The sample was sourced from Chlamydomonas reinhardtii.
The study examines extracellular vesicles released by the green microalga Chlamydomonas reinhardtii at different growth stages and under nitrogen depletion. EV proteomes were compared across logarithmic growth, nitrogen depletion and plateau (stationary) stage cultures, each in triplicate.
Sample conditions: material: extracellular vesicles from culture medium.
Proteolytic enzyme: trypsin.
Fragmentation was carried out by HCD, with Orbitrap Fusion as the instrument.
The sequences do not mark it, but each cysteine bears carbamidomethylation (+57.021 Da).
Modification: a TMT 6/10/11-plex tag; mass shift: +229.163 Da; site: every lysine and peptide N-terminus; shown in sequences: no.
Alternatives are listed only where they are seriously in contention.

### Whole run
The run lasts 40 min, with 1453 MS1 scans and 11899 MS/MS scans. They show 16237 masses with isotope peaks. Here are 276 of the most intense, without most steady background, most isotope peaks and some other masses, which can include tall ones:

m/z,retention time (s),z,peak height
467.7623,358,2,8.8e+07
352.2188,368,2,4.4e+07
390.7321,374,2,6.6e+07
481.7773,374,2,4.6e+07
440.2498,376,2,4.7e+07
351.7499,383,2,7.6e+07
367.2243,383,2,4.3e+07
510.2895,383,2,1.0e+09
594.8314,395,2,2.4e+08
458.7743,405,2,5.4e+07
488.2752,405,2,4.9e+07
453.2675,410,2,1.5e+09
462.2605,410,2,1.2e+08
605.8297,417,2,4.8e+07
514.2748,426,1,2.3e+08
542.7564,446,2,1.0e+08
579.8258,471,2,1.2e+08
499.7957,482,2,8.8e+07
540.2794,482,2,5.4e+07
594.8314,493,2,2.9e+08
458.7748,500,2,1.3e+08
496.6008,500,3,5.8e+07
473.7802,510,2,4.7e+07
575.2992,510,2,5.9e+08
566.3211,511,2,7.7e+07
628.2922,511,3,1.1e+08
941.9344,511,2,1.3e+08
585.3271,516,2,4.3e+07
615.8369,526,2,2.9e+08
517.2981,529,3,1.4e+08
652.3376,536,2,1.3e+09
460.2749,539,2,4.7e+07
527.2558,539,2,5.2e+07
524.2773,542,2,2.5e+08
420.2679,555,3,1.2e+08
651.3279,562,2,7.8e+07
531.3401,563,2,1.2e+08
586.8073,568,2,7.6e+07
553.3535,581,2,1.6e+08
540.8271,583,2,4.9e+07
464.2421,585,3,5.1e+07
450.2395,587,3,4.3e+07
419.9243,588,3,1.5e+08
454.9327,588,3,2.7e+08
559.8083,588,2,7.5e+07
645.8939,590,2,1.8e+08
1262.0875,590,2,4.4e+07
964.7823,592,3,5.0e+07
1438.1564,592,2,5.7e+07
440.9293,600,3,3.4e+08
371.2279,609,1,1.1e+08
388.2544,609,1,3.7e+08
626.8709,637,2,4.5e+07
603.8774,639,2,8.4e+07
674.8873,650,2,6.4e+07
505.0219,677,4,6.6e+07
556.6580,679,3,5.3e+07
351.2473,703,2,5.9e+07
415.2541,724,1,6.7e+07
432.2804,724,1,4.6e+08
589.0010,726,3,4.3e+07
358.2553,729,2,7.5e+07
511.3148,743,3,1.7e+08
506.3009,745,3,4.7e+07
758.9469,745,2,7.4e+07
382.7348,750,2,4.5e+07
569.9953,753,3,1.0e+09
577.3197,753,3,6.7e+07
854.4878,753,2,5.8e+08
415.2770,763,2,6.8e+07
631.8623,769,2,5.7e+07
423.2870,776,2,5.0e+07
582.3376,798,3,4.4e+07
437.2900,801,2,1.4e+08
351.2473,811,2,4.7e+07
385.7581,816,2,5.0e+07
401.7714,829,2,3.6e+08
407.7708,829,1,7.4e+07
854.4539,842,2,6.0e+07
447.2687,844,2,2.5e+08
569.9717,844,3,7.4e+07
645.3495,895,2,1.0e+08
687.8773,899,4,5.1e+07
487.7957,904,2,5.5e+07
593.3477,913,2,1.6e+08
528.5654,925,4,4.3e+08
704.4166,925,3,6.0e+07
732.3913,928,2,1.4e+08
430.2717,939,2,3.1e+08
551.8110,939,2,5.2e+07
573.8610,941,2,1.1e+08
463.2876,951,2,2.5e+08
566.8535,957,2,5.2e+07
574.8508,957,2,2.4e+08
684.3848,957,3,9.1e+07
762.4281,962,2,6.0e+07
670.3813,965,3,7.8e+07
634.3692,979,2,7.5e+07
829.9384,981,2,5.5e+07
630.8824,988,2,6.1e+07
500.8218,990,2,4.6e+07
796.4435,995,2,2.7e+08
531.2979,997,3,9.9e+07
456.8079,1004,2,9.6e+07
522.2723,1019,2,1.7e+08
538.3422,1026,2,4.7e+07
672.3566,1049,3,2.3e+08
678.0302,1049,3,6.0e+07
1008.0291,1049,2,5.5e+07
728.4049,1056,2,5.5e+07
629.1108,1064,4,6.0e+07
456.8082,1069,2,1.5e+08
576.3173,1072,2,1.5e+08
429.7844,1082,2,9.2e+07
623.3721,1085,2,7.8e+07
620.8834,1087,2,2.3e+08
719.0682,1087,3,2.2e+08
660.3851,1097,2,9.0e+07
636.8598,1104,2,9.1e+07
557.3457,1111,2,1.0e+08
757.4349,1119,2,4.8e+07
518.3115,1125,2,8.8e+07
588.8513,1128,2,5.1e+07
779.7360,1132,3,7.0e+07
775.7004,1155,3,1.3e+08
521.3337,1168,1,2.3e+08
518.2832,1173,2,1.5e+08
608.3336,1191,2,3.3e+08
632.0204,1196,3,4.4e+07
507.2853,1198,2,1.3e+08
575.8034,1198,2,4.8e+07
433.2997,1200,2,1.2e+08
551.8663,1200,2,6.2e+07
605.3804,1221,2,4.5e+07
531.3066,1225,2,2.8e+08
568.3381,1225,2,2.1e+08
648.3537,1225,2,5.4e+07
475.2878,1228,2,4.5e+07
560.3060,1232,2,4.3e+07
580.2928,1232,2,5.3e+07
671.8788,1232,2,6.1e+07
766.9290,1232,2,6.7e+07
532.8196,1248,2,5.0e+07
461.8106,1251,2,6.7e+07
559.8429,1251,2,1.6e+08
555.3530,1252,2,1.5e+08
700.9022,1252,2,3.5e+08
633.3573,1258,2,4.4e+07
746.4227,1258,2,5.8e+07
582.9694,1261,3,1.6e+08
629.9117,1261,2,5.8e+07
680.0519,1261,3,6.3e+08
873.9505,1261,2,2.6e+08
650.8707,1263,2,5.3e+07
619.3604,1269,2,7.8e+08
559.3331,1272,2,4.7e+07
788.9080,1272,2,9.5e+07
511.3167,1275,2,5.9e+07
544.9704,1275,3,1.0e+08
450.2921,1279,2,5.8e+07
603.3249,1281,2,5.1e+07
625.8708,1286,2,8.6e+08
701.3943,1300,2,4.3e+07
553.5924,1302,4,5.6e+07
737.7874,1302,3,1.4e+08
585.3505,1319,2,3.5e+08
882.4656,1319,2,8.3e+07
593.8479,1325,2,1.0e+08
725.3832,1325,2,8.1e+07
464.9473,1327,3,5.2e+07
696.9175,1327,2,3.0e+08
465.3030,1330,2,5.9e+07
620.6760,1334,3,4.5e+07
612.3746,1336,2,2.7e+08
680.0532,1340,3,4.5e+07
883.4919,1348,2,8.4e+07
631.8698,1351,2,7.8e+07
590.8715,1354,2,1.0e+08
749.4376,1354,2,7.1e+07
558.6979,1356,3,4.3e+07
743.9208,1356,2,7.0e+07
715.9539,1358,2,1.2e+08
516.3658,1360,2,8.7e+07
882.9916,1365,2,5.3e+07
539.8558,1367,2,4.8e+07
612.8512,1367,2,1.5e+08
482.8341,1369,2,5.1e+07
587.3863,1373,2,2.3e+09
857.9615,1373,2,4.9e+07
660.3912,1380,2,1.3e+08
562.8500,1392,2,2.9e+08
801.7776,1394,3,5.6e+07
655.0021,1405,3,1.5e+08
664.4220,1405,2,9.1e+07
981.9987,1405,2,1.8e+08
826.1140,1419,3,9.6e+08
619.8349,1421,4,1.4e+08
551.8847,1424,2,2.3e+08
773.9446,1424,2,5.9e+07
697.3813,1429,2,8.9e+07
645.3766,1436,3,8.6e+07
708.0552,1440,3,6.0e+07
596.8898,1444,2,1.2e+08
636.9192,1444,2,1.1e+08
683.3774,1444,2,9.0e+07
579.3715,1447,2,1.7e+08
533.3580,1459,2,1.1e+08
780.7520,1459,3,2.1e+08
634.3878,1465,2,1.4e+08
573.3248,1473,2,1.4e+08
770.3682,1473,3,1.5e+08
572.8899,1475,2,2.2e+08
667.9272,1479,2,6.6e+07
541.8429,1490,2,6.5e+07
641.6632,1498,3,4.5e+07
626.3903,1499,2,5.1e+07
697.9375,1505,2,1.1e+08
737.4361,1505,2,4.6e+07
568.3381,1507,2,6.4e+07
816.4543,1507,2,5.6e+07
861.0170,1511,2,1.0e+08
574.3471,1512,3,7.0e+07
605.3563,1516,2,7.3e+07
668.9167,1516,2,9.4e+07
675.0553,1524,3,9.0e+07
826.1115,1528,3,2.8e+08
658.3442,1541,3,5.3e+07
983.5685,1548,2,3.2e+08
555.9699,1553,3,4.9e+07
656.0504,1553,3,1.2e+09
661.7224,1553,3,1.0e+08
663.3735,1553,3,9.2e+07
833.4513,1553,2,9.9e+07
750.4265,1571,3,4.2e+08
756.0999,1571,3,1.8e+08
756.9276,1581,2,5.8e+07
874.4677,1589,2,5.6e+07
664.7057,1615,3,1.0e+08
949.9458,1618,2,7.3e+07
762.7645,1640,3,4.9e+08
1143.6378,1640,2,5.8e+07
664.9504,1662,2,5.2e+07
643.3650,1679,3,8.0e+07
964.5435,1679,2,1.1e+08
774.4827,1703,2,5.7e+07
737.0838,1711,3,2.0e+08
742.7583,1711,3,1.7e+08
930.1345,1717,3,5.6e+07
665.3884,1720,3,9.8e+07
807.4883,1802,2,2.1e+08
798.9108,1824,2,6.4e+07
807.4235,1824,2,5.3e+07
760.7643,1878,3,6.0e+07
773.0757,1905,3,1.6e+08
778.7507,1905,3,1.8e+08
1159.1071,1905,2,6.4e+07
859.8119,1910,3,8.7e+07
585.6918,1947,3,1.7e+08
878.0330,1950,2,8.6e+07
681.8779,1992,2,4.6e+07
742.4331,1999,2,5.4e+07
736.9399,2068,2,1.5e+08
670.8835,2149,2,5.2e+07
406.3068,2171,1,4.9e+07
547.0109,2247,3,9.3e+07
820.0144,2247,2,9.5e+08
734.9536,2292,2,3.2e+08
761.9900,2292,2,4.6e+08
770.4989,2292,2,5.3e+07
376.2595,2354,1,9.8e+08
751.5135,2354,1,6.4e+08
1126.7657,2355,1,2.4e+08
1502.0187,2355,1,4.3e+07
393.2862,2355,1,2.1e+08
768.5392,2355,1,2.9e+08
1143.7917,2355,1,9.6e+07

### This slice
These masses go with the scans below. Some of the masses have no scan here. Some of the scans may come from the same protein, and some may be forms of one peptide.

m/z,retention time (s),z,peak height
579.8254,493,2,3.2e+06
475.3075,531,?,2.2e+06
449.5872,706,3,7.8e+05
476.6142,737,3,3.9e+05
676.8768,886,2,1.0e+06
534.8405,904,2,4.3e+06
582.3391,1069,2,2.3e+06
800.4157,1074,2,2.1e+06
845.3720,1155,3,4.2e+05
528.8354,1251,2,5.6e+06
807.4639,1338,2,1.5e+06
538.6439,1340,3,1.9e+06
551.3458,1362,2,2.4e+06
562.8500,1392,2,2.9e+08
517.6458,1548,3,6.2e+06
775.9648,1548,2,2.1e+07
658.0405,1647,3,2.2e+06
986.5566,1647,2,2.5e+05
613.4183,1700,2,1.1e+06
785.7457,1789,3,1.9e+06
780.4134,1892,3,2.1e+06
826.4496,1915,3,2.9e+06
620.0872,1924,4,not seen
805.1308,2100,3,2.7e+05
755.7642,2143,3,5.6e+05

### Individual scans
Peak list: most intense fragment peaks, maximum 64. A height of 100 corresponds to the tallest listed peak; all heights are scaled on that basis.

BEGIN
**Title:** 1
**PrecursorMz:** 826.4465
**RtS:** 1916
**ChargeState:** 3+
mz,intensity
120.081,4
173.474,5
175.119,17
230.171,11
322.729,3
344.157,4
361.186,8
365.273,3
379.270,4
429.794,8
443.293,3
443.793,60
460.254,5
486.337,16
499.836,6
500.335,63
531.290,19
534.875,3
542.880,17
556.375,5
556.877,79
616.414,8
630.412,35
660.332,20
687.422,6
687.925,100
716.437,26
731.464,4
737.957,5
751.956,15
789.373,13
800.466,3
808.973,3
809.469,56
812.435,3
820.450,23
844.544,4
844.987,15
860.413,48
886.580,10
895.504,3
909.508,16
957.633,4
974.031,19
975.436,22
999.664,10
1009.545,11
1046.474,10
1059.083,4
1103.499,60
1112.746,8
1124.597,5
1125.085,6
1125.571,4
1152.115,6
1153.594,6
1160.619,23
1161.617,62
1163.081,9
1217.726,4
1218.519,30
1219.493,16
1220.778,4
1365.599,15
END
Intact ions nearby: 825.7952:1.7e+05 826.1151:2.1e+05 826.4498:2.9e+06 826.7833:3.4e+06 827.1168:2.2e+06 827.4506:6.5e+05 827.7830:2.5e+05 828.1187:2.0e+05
Ranking: {"GKLELLFDGADAEEAVGER": "99%"}
Peak labels:
b8++ 687.925
b6++ 556.877
b5++ 500.335
y11 1103.499
b4++ 443.793
b11++ 809.469
y8 860.413
b7++ 630.412
y12 1218.519
b9++ 716.437
parent-H2O+++ 820.450
y9 975.436
y6 660.332
b14++ 974.031
y5 531.290
y1 175.119
b13++ 909.508
y13 1365.599
b10++ 751.956
b12++ 844.987
y7 789.373
b15++ 1009.545
intact tag 230.171
b5 999.664
b4 886.580
y10 1046.474
b6 1112.746
y3 361.186
b18++ 1152.115
y4 460.254
immonium F 120.081
b16++ 1059.083
b3++ 379.270
y3-NH3 344.157
b2++ 322.729
b11-H2O++ 800.466

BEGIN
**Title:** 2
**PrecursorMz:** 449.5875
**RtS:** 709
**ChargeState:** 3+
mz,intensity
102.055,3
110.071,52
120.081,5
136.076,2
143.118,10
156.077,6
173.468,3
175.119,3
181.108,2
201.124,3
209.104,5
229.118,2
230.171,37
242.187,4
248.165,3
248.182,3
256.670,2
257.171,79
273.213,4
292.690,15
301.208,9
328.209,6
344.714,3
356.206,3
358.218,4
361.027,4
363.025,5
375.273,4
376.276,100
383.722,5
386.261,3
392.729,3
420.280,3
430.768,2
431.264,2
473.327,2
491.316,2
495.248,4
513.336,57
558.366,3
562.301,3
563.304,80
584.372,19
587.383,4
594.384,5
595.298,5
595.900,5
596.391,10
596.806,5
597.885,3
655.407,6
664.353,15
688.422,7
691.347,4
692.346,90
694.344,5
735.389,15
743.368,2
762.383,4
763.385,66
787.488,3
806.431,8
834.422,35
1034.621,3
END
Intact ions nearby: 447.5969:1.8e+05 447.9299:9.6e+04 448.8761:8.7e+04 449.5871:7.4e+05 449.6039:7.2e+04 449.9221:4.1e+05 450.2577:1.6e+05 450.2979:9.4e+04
Ranking: {"AFDEAAHK": "99%"}
Peak labels:
y1 376.276
b4 692.346
b3 563.304
y2++ 257.171
b5 763.385
y2 513.336
immonium H 110.071
intact tag 230.171
b6 834.422
y3 584.372
a4 664.353
a5 735.389
y3++ 292.690
b1 301.208
a6 806.431
y4 655.407
y4++ 328.209
int AH 209.104
y5-H2O++ 383.722
immonium F 120.081
a1 273.213
y5++ 392.729
immonium E 102.055
a2 420.280
int AH-CO 181.108

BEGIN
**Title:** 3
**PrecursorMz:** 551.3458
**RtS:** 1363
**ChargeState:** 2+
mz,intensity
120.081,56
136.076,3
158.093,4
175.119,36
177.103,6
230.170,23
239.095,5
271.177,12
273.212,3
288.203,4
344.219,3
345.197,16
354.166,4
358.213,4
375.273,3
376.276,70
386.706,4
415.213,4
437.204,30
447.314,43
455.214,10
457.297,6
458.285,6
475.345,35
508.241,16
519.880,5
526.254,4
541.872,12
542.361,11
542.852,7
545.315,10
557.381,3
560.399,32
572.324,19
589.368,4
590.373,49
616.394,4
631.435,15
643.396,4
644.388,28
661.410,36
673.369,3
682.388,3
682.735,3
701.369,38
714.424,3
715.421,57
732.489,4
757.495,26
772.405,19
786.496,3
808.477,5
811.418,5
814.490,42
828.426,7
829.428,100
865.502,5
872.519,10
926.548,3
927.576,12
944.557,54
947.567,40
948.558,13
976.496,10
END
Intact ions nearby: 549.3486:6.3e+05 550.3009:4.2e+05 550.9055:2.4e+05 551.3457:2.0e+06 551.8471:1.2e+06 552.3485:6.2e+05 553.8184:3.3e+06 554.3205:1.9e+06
Ranking: {"DLSVAVLR": "99%"}
Peak labels:
b5 715.421
b6 814.490
y1 175.119
b4 644.388
y7 757.495
intact tag 230.170
b1 345.197
b7 927.576
y2-NH3 271.177
b3 545.315
b2 458.285
y1-NH3 158.093
y2 288.203
y5 557.381
a6 786.496

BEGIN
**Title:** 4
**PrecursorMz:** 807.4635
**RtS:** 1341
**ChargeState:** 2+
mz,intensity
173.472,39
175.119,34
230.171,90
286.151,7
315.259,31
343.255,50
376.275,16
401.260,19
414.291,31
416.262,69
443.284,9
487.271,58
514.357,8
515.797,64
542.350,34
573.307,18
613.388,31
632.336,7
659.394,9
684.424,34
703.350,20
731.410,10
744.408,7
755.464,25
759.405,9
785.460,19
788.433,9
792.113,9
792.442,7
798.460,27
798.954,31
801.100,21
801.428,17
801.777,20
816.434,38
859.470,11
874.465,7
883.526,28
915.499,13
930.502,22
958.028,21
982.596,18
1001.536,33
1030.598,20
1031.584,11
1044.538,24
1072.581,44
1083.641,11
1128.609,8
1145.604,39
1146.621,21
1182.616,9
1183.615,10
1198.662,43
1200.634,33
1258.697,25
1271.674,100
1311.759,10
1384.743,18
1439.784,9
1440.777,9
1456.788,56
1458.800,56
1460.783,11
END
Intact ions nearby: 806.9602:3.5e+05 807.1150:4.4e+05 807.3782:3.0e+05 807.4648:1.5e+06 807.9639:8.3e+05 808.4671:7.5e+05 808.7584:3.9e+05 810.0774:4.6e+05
Ranking: {"IAQAAAQVTDLQR": "99%"}
Peak labels:
y12 1271.674
intact tag 230.171
y3 416.262
b1 343.255
y10 1072.581
b10 1198.662
y1 175.119
b5 684.424
b3 542.350
y11 1200.634
y9 1001.536
b4 613.388
a1 315.259
b2 414.291
parent-NH3++ 798.954
b7 883.526
parent-H2O++ 798.460
b6 755.464
y8 930.502
b8 982.596
b9 1083.641
y7 859.470
b11 1311.759
y6 731.410
y11-NH3 1183.615
y11-H2O 1182.616
a3 514.357
y2-NH3 286.151
y5 632.336

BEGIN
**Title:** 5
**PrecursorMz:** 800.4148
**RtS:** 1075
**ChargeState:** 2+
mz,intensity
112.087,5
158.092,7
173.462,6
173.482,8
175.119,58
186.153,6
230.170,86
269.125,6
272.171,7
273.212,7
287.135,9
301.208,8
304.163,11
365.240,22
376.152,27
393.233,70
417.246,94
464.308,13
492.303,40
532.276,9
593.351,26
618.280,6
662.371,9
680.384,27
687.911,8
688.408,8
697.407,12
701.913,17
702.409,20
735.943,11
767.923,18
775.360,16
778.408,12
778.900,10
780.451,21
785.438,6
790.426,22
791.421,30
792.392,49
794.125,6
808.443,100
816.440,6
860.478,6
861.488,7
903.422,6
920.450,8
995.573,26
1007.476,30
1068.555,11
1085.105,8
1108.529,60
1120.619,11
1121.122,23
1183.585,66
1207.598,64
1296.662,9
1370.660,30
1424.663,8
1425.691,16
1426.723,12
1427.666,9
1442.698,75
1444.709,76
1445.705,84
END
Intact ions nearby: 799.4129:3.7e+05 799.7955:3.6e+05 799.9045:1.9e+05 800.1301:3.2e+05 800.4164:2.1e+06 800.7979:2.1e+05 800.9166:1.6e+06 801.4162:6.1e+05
Ranking: {"YVTSQPYDLER": "99%"}
Peak labels:
b5 808.443
y3 417.246
intact tag 230.170
b1 393.233
b8 1183.585
y10 1207.598
y9 1108.529
y1 175.119
y6 792.392
b2 492.303
y8 1007.476
int PYD 376.152
b4 680.384
b3 593.351
b5-H2O 790.426
a1 365.240
a5 780.451
y6-NH3 775.360
a2 464.308
b7 1068.555
y2 304.163
b4-H2O 662.371
y4 532.276
b9 1296.662
y2-NH3 287.135
y7 920.450
y1-NH3 158.092
int PYDLE 618.280
y7-NH3 903.422
immonium R-NH3 112.087

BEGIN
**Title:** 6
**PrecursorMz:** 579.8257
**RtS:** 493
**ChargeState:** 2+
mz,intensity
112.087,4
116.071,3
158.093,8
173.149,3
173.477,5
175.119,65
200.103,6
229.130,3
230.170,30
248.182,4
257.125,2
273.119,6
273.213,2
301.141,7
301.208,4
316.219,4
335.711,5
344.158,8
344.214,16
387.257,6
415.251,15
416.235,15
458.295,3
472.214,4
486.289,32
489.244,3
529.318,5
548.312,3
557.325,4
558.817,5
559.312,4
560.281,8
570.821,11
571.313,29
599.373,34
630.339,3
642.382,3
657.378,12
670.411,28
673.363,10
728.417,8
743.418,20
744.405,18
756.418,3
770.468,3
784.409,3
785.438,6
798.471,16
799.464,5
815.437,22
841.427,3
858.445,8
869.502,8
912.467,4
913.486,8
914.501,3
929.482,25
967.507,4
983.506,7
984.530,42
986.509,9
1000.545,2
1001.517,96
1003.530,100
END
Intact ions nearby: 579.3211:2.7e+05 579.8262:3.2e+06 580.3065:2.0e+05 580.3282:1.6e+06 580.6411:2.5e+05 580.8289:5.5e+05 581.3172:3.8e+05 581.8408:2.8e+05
Ranking: {"NAAIAQADR": "99%"}
Peak labels:
y1 175.119
b8 984.530
b4 599.373
b3 486.289
intact tag 230.170
parent-NH3++ 571.313
b5 670.411
y8 815.437
y7 744.405
b1 344.214
b6 798.471
b2 415.251
parent-H2O++ 570.821
y6 673.363
y1-NH3 158.093
y5 560.281
y3-NH3 344.158
b7 869.502
y2-NH3 273.119
int AQ 200.103
a2 387.257
a1 316.219
immonium R-NH3 112.087
b8-NH3 967.507
y4-NH3 472.214
a3 458.295
y4 489.244

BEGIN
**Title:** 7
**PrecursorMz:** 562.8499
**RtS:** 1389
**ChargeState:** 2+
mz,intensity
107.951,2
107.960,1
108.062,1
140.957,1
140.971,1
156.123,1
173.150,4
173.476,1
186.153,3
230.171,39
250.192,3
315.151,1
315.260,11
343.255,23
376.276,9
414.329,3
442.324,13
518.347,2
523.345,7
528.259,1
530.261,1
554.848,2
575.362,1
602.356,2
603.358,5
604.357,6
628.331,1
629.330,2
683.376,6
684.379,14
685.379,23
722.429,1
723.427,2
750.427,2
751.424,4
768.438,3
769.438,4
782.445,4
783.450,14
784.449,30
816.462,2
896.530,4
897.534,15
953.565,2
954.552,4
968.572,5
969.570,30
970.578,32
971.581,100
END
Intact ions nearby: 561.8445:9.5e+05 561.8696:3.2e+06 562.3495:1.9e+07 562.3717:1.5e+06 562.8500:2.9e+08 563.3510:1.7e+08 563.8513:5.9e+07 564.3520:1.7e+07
Ranking: unknown

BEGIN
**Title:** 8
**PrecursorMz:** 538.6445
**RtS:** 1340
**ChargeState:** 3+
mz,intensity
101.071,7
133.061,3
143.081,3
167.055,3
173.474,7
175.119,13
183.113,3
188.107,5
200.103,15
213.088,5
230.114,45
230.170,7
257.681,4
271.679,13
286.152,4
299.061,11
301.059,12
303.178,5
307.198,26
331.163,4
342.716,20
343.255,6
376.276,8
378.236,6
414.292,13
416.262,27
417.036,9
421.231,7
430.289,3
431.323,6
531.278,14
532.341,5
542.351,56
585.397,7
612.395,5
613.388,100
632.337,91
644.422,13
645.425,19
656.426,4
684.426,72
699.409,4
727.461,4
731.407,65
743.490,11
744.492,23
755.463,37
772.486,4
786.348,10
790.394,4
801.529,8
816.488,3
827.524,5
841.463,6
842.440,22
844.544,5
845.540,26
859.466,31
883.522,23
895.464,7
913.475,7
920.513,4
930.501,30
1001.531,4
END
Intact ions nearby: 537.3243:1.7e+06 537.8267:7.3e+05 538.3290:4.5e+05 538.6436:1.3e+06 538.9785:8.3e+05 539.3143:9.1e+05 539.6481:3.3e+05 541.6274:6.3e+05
Same neutral mass as scan 4, at another charge and at about the same time. Recurring here: that scan's b7, y1, y3, y5, y6, y7, y8 and y9.
Ranking: {"IAQAAAQVTDLQR": "99%"}
Peak labels:
b4 613.388
y5 632.337
b5 684.426
y6 731.407
b3 542.351
b6 755.463
y7 859.466
y8 930.501
y3 416.262
b7 883.522
y7-NH3 842.440
int AQ 200.103
y1 175.119
b2 414.292
intact tag 230.170
y7-H2O++ 421.231
y8-NH3 913.475
immonium Q 101.071
a4 585.397
b1 343.255
y2 303.178
a5 656.426
y2-NH3 286.152
y9 1001.531
int AA 143.081

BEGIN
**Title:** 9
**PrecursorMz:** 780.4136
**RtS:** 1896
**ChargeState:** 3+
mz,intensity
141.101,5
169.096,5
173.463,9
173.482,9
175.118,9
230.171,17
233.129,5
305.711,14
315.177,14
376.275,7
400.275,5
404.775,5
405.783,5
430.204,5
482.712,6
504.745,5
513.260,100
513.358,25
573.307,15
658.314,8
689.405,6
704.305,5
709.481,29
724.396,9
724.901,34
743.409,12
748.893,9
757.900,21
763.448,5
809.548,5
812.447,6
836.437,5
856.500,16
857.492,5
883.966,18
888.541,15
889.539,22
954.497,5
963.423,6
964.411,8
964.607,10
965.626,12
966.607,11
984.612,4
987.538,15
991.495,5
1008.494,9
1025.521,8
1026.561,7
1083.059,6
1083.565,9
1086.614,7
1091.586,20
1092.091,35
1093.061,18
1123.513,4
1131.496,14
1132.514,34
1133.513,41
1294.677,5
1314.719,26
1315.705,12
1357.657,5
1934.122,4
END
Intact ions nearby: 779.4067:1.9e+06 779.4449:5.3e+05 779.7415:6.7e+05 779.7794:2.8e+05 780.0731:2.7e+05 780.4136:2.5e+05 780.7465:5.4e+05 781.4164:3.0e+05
Ranking: {"EVDGLLMVIDPNRPEQER": "99%"}
Peak labels:
y8++ 513.260
b10 1314.719
y15++ 883.966
intact tag 230.171
b6 856.500
b3 573.307
b7 987.538
b5 743.409
y8-NH3 1008.494
y1 175.118
b17++ isotope 1083.565
y8 1025.521
y5 658.314
b8 1086.614
b17++ 1083.059
b15++ 954.497
y8-NH3++ 504.745
y9-NH3 1123.513

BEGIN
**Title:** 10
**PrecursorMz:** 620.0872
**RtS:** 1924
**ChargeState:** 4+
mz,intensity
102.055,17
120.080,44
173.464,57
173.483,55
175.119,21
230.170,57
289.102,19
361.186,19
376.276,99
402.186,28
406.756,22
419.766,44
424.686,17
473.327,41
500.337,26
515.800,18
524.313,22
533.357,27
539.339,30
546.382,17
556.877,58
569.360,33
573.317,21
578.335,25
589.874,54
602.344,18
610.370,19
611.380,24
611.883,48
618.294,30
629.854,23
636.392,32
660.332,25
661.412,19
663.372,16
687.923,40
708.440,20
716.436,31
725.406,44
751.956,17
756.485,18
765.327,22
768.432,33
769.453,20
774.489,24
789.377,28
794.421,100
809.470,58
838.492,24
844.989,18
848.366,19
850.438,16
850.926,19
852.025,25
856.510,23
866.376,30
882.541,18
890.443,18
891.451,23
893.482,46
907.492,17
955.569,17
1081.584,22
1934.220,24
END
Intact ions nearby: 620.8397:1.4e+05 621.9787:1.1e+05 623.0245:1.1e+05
Same neutral mass as scan 1, in a different charge state and at about the same time. The peaks in common include that scan's b9++, b10++, b11++, b12++, y1, y3, y6 and y7.
Ranking: {"GKLELLFDGADAEEAVGER": "99%"}
Peak labels:
b6++ 556.877
b11++ 809.470
intact tag 230.170
immonium F 120.080
b8++ 687.923
b9++ 716.436
y7 789.377
b5++ 500.337
y6 660.332
y1 175.119
y3 361.186
b12++ 844.989
b10++ 751.956
immonium E 102.055

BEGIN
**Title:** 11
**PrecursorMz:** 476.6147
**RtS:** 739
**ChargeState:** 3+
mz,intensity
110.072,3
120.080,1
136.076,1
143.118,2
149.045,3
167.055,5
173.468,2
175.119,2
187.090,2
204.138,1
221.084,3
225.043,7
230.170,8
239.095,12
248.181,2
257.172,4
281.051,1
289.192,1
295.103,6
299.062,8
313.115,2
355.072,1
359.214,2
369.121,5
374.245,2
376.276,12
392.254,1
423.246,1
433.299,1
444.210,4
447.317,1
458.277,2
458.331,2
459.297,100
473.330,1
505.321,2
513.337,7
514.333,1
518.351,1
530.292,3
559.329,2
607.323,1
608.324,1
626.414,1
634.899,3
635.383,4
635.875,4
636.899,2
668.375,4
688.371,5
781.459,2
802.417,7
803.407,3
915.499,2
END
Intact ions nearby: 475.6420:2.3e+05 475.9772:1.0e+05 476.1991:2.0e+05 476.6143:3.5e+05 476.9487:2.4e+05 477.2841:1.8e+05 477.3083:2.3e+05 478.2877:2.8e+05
Ranking: {"EVTENLHK": "99%"}
Peak labels:
y1 376.276
intact tag 230.170
b5 802.417
y2 513.337
b4 688.371
y2++ 257.172
immonium H 110.072
b6 915.499
b3 559.329
b2 458.277
b1 359.214
y3 626.414

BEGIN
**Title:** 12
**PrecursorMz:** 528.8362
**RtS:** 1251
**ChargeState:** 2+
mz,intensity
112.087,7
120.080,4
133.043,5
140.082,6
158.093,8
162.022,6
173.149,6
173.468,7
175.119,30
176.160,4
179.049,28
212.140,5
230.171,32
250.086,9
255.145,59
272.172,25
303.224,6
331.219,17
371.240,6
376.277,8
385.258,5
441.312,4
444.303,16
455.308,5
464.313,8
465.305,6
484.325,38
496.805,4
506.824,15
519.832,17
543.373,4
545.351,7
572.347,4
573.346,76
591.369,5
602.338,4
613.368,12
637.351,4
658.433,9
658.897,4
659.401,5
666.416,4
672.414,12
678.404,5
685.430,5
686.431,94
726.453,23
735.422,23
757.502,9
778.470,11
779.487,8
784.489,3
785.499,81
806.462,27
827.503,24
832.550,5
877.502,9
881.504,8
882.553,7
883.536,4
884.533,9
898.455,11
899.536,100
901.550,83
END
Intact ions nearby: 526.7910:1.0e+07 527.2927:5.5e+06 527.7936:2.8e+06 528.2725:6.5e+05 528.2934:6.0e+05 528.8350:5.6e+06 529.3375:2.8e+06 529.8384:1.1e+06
Ranking: {"TLELVPR": "99%"}
Peak labels:
b4 686.431
b5 785.499
b3 573.346
y2-NH3 255.145
y4 484.325
intact tag 230.171
y1 175.119
y2 272.172
y6 726.453
b1 331.219
parent-H2O++ 519.832
b2 444.303
y5 613.368
a5 757.502
a4 658.433
y1-NH3 158.093
b6 882.553
immonium R-NH3 112.087
a3 545.351
a1 303.224
y3 371.240

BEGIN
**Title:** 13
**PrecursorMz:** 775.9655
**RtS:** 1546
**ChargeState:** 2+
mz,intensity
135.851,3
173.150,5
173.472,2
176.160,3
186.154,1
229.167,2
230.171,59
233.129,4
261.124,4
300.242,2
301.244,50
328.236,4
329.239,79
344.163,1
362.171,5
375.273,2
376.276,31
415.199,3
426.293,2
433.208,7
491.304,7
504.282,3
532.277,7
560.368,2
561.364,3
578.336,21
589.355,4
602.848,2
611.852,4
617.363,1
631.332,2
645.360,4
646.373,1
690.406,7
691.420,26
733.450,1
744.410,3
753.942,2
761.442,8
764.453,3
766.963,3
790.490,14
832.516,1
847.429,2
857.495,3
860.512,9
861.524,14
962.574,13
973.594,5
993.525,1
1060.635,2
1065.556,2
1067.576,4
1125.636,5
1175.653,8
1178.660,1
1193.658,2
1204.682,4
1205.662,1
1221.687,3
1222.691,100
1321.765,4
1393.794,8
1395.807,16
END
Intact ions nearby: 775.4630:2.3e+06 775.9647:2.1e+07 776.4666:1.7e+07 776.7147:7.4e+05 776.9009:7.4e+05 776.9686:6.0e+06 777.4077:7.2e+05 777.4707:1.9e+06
Ranking: {"VPYTAVLSDK": "99%"}
Peak labels:
y9 1222.691
b1 329.239
intact tag 230.171
a1 301.244
y1 376.276
y4 691.420
y3 578.336
y6 861.524
y5 790.490
y7 962.574
b6 860.512
b9 1175.653
b5 761.442
int PYTAV 532.277
y2 491.304
int PYTA 433.208
b4 690.406
y8 1125.636
b7 973.594
int PYT 362.171
int PY-CO 233.129
y9-H2O 1204.682
int PYTAVL 645.360
int PY 261.124
b3 589.355
y9++ 611.852
parent-H2O++ 766.963
a3 561.364
y9-H2O++ 602.848
b2 426.293
b8 1060.635
int PYT-H2O 344.163
a5 733.450
a6 832.516
y9-NH3 1205.662

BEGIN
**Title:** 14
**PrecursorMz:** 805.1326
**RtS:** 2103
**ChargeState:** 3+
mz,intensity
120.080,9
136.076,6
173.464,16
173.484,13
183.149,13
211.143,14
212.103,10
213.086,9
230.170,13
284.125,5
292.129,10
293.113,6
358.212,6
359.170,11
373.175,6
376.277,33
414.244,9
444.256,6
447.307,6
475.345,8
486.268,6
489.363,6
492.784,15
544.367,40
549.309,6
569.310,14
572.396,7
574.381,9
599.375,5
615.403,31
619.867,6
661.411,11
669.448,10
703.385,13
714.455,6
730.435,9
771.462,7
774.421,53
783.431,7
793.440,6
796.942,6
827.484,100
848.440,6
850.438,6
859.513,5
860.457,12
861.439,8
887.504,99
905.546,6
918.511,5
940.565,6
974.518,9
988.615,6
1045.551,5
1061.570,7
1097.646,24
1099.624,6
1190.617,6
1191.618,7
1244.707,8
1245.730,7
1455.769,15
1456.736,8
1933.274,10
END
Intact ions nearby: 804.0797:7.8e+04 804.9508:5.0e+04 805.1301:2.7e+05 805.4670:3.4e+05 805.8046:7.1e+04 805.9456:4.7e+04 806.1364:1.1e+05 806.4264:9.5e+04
Ranking: {"TADSVALPIFQTLPDAPAK": "99%"}
Peak labels:
y6 827.484
b7 887.504
b6 774.421
y3 544.367
y1 376.277
y4 615.403
b9 1097.646
int LP 211.143
intact tag 230.170
int LP-CO 183.149
b5 703.385
int PD 213.086
y5 730.435
immonium F 120.080
y6++ 414.244
b10 1244.707
int PIFQ 486.268
y15++ 905.546
y7 940.565
y2 447.307
int ADSV 373.175
int PIF 358.212
a7 859.513
int PDA 284.125

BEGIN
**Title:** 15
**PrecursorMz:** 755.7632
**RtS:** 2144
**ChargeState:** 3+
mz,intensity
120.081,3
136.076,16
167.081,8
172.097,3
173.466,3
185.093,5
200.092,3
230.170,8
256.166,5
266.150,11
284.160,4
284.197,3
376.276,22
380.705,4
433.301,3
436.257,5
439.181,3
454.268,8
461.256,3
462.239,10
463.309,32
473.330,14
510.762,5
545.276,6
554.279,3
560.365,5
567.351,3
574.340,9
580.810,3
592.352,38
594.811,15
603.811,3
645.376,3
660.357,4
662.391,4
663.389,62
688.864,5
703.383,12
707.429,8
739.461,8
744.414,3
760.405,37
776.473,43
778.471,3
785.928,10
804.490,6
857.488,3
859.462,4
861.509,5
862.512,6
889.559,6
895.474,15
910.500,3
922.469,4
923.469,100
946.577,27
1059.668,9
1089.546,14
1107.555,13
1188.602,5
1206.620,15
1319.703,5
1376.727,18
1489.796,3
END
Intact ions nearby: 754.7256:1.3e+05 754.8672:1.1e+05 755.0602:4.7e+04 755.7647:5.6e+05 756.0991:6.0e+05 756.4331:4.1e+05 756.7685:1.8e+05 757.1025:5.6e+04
Ranking: {"SGSLEGYPSVLGIIAESK": "99%"}
Peak labels:
b7 923.469
y4 663.389
y5 776.473
y3 592.352
b6 760.405
y2 463.309
y7 946.577
y1 376.276
b12 1376.727
immonium Y 136.076
a7 895.474
b10 1206.620
b9-H2O 1089.546
b9 1107.555
b5 703.383
int PSV-H2O 266.150
y8 1059.668
b4 574.340
intact tag 230.170
int PS-H2O 167.081
int PSVLG 454.268
y6 889.559
b11 1319.703
int PS 185.093
b10-H2O 1188.602
int PSV 284.160
int LGI 284.197
int PSVLGI 567.351
y4-H2O 645.376
b3 461.256

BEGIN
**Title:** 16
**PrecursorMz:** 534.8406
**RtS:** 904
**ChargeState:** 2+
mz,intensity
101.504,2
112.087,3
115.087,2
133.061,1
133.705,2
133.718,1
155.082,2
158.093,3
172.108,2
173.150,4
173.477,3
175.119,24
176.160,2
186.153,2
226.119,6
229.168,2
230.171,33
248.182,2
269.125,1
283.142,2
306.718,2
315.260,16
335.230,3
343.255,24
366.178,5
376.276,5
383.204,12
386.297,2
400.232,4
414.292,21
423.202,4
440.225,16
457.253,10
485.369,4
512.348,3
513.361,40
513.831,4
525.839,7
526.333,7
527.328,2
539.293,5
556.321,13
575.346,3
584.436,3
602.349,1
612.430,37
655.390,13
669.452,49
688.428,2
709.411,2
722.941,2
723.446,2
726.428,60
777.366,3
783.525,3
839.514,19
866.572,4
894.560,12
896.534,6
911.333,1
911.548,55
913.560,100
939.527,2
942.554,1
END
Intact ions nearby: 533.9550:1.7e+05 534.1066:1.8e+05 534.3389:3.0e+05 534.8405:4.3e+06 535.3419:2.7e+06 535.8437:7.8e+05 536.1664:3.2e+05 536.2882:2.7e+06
Ranking: {"IAVVGPQR": "99%"}
Peak labels:
y7 726.428
b5 669.452
b3 513.361
b4 612.430
intact tag 230.171
y1 175.119
b1 343.255
b2 414.292
a1 315.260
y4-NH3 440.225
y5 556.321
y6 655.390
b7 894.560
y3-NH3 383.204
y4 457.253
parent-NH3++ 526.333
parent-H2O++ 525.839
int PQ 226.119
y5-NH3 539.293
y3 400.232
a7 866.572
a3 485.369
y1-NH3 158.093
a4 584.436
immonium R-NH3 112.087
int GPQ 283.142
a2 386.297
int GP 155.082

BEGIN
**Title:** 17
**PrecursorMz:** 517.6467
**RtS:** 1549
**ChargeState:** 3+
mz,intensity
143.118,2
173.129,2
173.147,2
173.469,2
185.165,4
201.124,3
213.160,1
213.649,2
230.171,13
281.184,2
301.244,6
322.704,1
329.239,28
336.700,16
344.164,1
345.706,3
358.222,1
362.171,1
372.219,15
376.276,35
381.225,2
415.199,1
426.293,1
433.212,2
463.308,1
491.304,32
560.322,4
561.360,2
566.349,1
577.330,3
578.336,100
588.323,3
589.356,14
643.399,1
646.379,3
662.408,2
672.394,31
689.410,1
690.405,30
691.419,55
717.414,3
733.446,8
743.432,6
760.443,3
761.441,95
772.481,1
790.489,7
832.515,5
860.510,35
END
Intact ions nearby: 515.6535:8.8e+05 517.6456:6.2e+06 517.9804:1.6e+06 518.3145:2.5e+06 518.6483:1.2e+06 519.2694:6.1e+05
The same neutral mass as scan 13, in a different charge state and at about the same time. Recurring here: scan 13's b4, b5, b6, y1, y2, y3, y4 and y5.
Ranking: {"VPYTAVLSDK": "99%"}
Peak labels:
y3 578.336
b5 761.441
y4 691.419
y1 376.276
b6 860.510
y2 491.304
b4-H2O 672.394
b4 690.405
b1 329.239
b3 589.356
intact tag 230.171
a5 733.446
y5 790.489
a1 301.244
b5-H2O 743.432
a6 832.515
y3-H2O 560.322
int VL-CO 185.165
int LS 201.124
int LS-CO 173.129
a3 561.360
int PYTA 433.212
a4 662.408
int PYT-H2O 344.164
y5-H2O 772.481
int PYT 362.171
int VL 213.160
b2 426.293

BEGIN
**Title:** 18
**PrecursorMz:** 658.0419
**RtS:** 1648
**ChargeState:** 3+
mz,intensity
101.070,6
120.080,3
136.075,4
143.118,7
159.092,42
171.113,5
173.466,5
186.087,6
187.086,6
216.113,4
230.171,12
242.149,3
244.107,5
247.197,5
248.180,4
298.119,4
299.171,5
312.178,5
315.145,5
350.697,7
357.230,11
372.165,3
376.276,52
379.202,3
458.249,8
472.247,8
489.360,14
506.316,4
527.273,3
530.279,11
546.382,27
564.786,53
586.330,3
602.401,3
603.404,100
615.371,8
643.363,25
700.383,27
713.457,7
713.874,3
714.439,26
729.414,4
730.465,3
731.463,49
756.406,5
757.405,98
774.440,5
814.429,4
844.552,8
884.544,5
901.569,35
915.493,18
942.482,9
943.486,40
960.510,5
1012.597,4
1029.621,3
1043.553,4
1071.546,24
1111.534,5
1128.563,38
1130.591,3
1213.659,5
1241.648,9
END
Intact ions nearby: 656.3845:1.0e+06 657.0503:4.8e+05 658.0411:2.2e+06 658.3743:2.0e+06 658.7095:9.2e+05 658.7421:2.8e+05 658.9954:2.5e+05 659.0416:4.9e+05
Ranking: {"EGGGLGGWQGLQGGLK": "99%"}
Peak labels:
y4 603.404
b7 757.405
y1 376.276
y5 731.463
immonium W 159.092
b8 943.486
b10 1128.563
y7 901.569
y3 546.382
b6 700.383
y5-NH3 714.439
b5 643.363
b9 1071.546
a8 915.493
y2 489.360
intact tag 230.171
b4 530.279
b11 1241.648
a5 615.371
y6 844.552
int GL-CO 143.118
immonium Q 101.070
int QG 186.087
int WQ 315.145
y7-NH3 884.544
b10-NH3 1111.534
a11 1213.659
int GL 171.113
int QGL 299.171
int GW 244.107
a9 1043.553
a7 729.414
y8-NH3 1012.597
int GW-CO 216.113
int LQ 242.149
int GWQ 372.165
y8 1029.621

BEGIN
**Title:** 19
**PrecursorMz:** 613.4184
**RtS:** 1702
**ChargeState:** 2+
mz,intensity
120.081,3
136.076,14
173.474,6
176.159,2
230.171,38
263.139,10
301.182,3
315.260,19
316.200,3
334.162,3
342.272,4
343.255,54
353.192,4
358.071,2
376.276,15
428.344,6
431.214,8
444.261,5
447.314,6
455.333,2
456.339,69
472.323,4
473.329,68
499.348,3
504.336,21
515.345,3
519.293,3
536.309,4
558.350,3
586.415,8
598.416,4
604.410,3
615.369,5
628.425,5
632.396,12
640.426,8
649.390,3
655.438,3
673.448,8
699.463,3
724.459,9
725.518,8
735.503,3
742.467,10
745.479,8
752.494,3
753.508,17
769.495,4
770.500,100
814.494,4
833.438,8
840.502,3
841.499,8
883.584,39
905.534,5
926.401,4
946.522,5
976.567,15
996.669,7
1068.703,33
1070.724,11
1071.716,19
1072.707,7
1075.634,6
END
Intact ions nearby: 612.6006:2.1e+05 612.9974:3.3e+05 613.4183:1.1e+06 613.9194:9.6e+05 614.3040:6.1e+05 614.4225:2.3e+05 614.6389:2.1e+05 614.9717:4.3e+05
Ranking: {"ILPSLPK": "99%"}
Peak labels:
y5 770.500
b2 456.339
y2 473.329
b1 343.255
y6 883.584
intact tag 230.171
a1 315.260
b5 753.508
y1 376.276
b4 640.426
y3 586.415
y4 673.448
a5 725.518
a2 428.344
parent-H2O++ 604.410
b5-H2O 735.503
y5-H2O 752.494
y4-H2O 655.438

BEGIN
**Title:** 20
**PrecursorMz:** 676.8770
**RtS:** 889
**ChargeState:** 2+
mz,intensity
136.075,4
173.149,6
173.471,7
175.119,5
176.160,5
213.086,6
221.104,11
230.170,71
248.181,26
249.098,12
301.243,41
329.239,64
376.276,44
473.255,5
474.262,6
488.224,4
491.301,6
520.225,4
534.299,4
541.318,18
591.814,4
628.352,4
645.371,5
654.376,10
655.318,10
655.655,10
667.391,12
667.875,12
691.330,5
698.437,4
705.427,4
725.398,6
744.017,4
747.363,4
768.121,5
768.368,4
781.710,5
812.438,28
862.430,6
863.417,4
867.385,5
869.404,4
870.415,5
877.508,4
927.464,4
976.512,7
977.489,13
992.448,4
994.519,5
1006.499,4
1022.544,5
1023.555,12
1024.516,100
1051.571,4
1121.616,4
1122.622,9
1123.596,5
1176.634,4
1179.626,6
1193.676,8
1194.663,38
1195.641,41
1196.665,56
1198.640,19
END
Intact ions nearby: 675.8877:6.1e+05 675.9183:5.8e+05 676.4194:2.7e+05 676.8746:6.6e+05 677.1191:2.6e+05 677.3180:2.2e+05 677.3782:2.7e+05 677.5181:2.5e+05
Ranking: {"VPDSAYDK": "99%"}
Peak labels:
y7 1024.516
intact tag 230.170
b1 329.239
y1 376.276
a1 301.243
y5 812.438
b3 541.318
b7 977.489
parent-H2O++ 667.875
int PD 213.086
y2 491.301
y4 725.398
y7-H2O 1006.499
b4 628.352
y6 927.464
immonium Y 136.075

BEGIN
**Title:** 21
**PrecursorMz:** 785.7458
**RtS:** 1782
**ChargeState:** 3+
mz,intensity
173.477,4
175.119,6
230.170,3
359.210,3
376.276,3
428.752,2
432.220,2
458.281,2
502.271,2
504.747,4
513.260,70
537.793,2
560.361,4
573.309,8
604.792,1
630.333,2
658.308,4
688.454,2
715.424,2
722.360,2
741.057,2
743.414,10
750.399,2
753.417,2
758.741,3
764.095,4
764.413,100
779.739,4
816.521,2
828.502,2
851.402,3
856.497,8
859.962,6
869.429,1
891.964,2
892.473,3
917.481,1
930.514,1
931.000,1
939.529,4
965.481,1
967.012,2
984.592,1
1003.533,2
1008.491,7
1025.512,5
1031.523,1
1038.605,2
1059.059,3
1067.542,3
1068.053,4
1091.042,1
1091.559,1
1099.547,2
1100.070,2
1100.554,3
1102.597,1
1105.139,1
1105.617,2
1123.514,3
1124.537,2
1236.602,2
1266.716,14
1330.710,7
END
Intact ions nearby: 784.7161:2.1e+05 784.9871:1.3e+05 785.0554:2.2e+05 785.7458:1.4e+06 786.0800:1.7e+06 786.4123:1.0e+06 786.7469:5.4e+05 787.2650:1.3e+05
Relative to scan 9, the neutral mass is about 16.00 Da heavier. Recurring here: that scan's b3, b5, b6, y1, y5, y8 and y8++. Shifted by that mass, divided by the ion's charge: scan 9's b7 to 1003.533, b8 to 1102.597, b10 to 1330.710, y15++ to 891.964.
Ranking: {"EVDGLLM[Oxidation]VIDPNRPEQER": "99%"}
Peak labels:
parent-CH4SO+++ 764.413
y8++ 513.260
b10-CH4SO 1266.716
b5 743.414
b6 856.497
b3 573.309
b10 1330.710
y8-NH3 1008.491
y1 175.119
y15-CH4SO++ 859.962
y8 1025.512
parent-H2O+++ 779.739
b7-CH4SO 939.529
y8-NH3++ 504.747
y5 658.308
b1 359.210
y9-NH3 1123.514
intact tag 230.170
y15++ isotope 892.473
b4 630.333
y3 432.220
b8-CH4SO 1038.605
a6 828.502
b7 1003.533
y15++ 891.964
a5 715.424
b2 458.281
y10-NH3 1236.602
int PNRPEQ 722.360
b8 1102.597

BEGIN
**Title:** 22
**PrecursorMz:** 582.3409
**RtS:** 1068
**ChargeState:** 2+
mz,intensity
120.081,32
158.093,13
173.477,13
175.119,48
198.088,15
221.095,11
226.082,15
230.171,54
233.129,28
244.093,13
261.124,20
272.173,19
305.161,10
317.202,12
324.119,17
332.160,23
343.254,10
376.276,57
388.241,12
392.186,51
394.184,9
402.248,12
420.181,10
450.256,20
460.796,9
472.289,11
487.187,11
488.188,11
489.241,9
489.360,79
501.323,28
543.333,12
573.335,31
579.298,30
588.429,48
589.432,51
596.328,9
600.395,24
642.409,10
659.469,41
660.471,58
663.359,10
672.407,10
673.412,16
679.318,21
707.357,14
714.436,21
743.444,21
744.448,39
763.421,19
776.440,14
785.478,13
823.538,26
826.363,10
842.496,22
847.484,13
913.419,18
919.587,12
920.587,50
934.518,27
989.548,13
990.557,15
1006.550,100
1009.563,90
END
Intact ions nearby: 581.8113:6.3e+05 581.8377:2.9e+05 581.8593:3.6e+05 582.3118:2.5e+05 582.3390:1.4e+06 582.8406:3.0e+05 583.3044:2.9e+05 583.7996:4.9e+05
Ranking: {"SALVNAGFR": "99%"}
Peak labels:
intact tag 230.171
y1 175.119
immonium F 120.081
parent-H2O++ 573.335
b3 501.323
b4 600.395
b7 842.496
b5 714.436
y7 776.440
y8 847.484
b6 785.478
y1-NH3 158.093
b2 388.241
b1 317.202
y6 663.359
y2-NH3 305.161

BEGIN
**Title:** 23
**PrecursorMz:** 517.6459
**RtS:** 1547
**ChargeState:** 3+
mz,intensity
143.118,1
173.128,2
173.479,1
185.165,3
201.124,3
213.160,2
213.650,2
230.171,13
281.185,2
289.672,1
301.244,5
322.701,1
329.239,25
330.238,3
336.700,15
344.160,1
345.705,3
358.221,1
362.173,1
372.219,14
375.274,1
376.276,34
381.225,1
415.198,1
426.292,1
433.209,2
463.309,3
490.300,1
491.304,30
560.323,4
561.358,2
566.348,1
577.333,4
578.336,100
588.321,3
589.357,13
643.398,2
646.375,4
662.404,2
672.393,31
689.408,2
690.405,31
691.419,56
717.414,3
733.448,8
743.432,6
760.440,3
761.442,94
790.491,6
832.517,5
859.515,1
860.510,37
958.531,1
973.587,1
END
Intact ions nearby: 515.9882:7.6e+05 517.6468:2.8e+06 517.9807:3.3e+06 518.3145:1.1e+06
Same neutral mass as scan 13, in a different charge state and at about the same time. The peaks in common include that scan's b5, b6, b7, y1, y2, y3, y4 and y5.
Ranking: {"VPYTAVLSDK": "99%"}
Peak labels:
y3 578.336
b5 761.442
y4 691.419
b6 860.510
y1 376.276
b4-H2O 672.393
b4 690.405
y2 491.304
b1 329.239
b3 589.357
intact tag 230.171
a5 733.448
y5 790.491
b5-H2O 743.432
a6 832.517
a1 301.244
y3-H2O 560.323
int VL-CO 185.165
int LS 201.124
int LS-CO 173.128
int PYTA 433.209
int VL 213.160
a3 561.358
int PYT-H2O 344.160
b2 426.292
int PYT 362.173
y3++ 289.672
b7 973.587

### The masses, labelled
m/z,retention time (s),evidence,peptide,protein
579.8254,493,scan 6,NAAIAQADR,ODA4
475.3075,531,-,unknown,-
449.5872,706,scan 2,AFDEAAHK,ODA4
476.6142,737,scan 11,EVTENLHK,ODA4
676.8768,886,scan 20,VPDSAYDK,ODA4
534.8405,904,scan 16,IAVVGPQR,FAP9
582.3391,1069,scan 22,SALVNAGFR,tRNA (guanine(26)-N(2))-dimethyltransferase (A0A2K3D992)
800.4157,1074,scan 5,YVTSQPYDLER,ODA4
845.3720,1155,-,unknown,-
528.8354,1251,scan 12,TLELVPR,ODA4
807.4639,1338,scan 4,IAQAAAQVTDLQR,ODA4
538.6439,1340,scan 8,IAQAAAQVTDLQR,ODA4
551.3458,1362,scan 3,DLSVAVLR,tRNA (guanine(26)-N(2))-dimethyltransferase (A0A2K3D992)
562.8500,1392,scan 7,unknown,-
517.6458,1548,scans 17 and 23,VPYTAVLSDK,Uncharacterized protein (A0A2K3E810)
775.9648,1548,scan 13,VPYTAVLSDK,Uncharacterized protein (A0A2K3E810)
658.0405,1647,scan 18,EGGGLGGWQGLQGGLK,FAP9
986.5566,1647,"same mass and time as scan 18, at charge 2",EGGGLGGWQGLQGGLK,FAP9
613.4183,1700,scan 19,ILPSLPK,Ribosomal protein L1 (A8I645)
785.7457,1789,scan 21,EVDGLLM[Oxidation]VIDPNRPEQER,FAP9
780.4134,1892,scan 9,EVDGLLMVIDPNRPEQER,FAP9
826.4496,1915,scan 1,GKLELLFDGADAEEAVGER,Uncharacterized protein (A0A2K3E810)
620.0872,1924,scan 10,GKLELLFDGADAEEAVGER,Uncharacterized protein (A0A2K3E810)
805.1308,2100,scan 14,TADSVALPIFQTLPDAPAK,Ribosomal protein L1 (A8I645)
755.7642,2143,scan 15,SGSLEGYPSVLGIIAESK,ODA4

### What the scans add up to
- Scans 1, 10, 13, 17 and 23: 2 peptides of Uncharacterized protein (CHLRE_01g050700v5, A0A2K3E810). These scans cover residues 10-19 and 283-301 of its 504 residues.
- Scans 2, 4, 5, 6, 8, 11, 12, 15 and 20: 8 peptides of Dynein beta chain, flagellar outer arm (ODA4, Q39565). These scans cover residues 34-41, 147-154, 1302-1319, 2150-2156, 2161-2168, 3130-3142, 3386-3394 and 3949-3959 of its 4568 residues.
- Scans 3 and 22: 2 peptides of tRNA (guanine(26)-N(2))-dimethyltransferase (CHLRE_10g422000v5, A0A2K3D992). These scans cover residues 62-69 and 411-419 of its 599 residues.
- Scans 9, 16, 18 and 21: 3 peptides of Intraflagellar transport protein 22 (FAP9, A8HME3). These scans cover residues 8-15, 80-97 and 127-142 of its 192 residues.
- Scans 14 and 19: 2 peptides of Ribosomal protein L1 (CHLRE_07g314100v5, A8I645). These scans cover residues 160-166 and 253-271 of its 286 residues.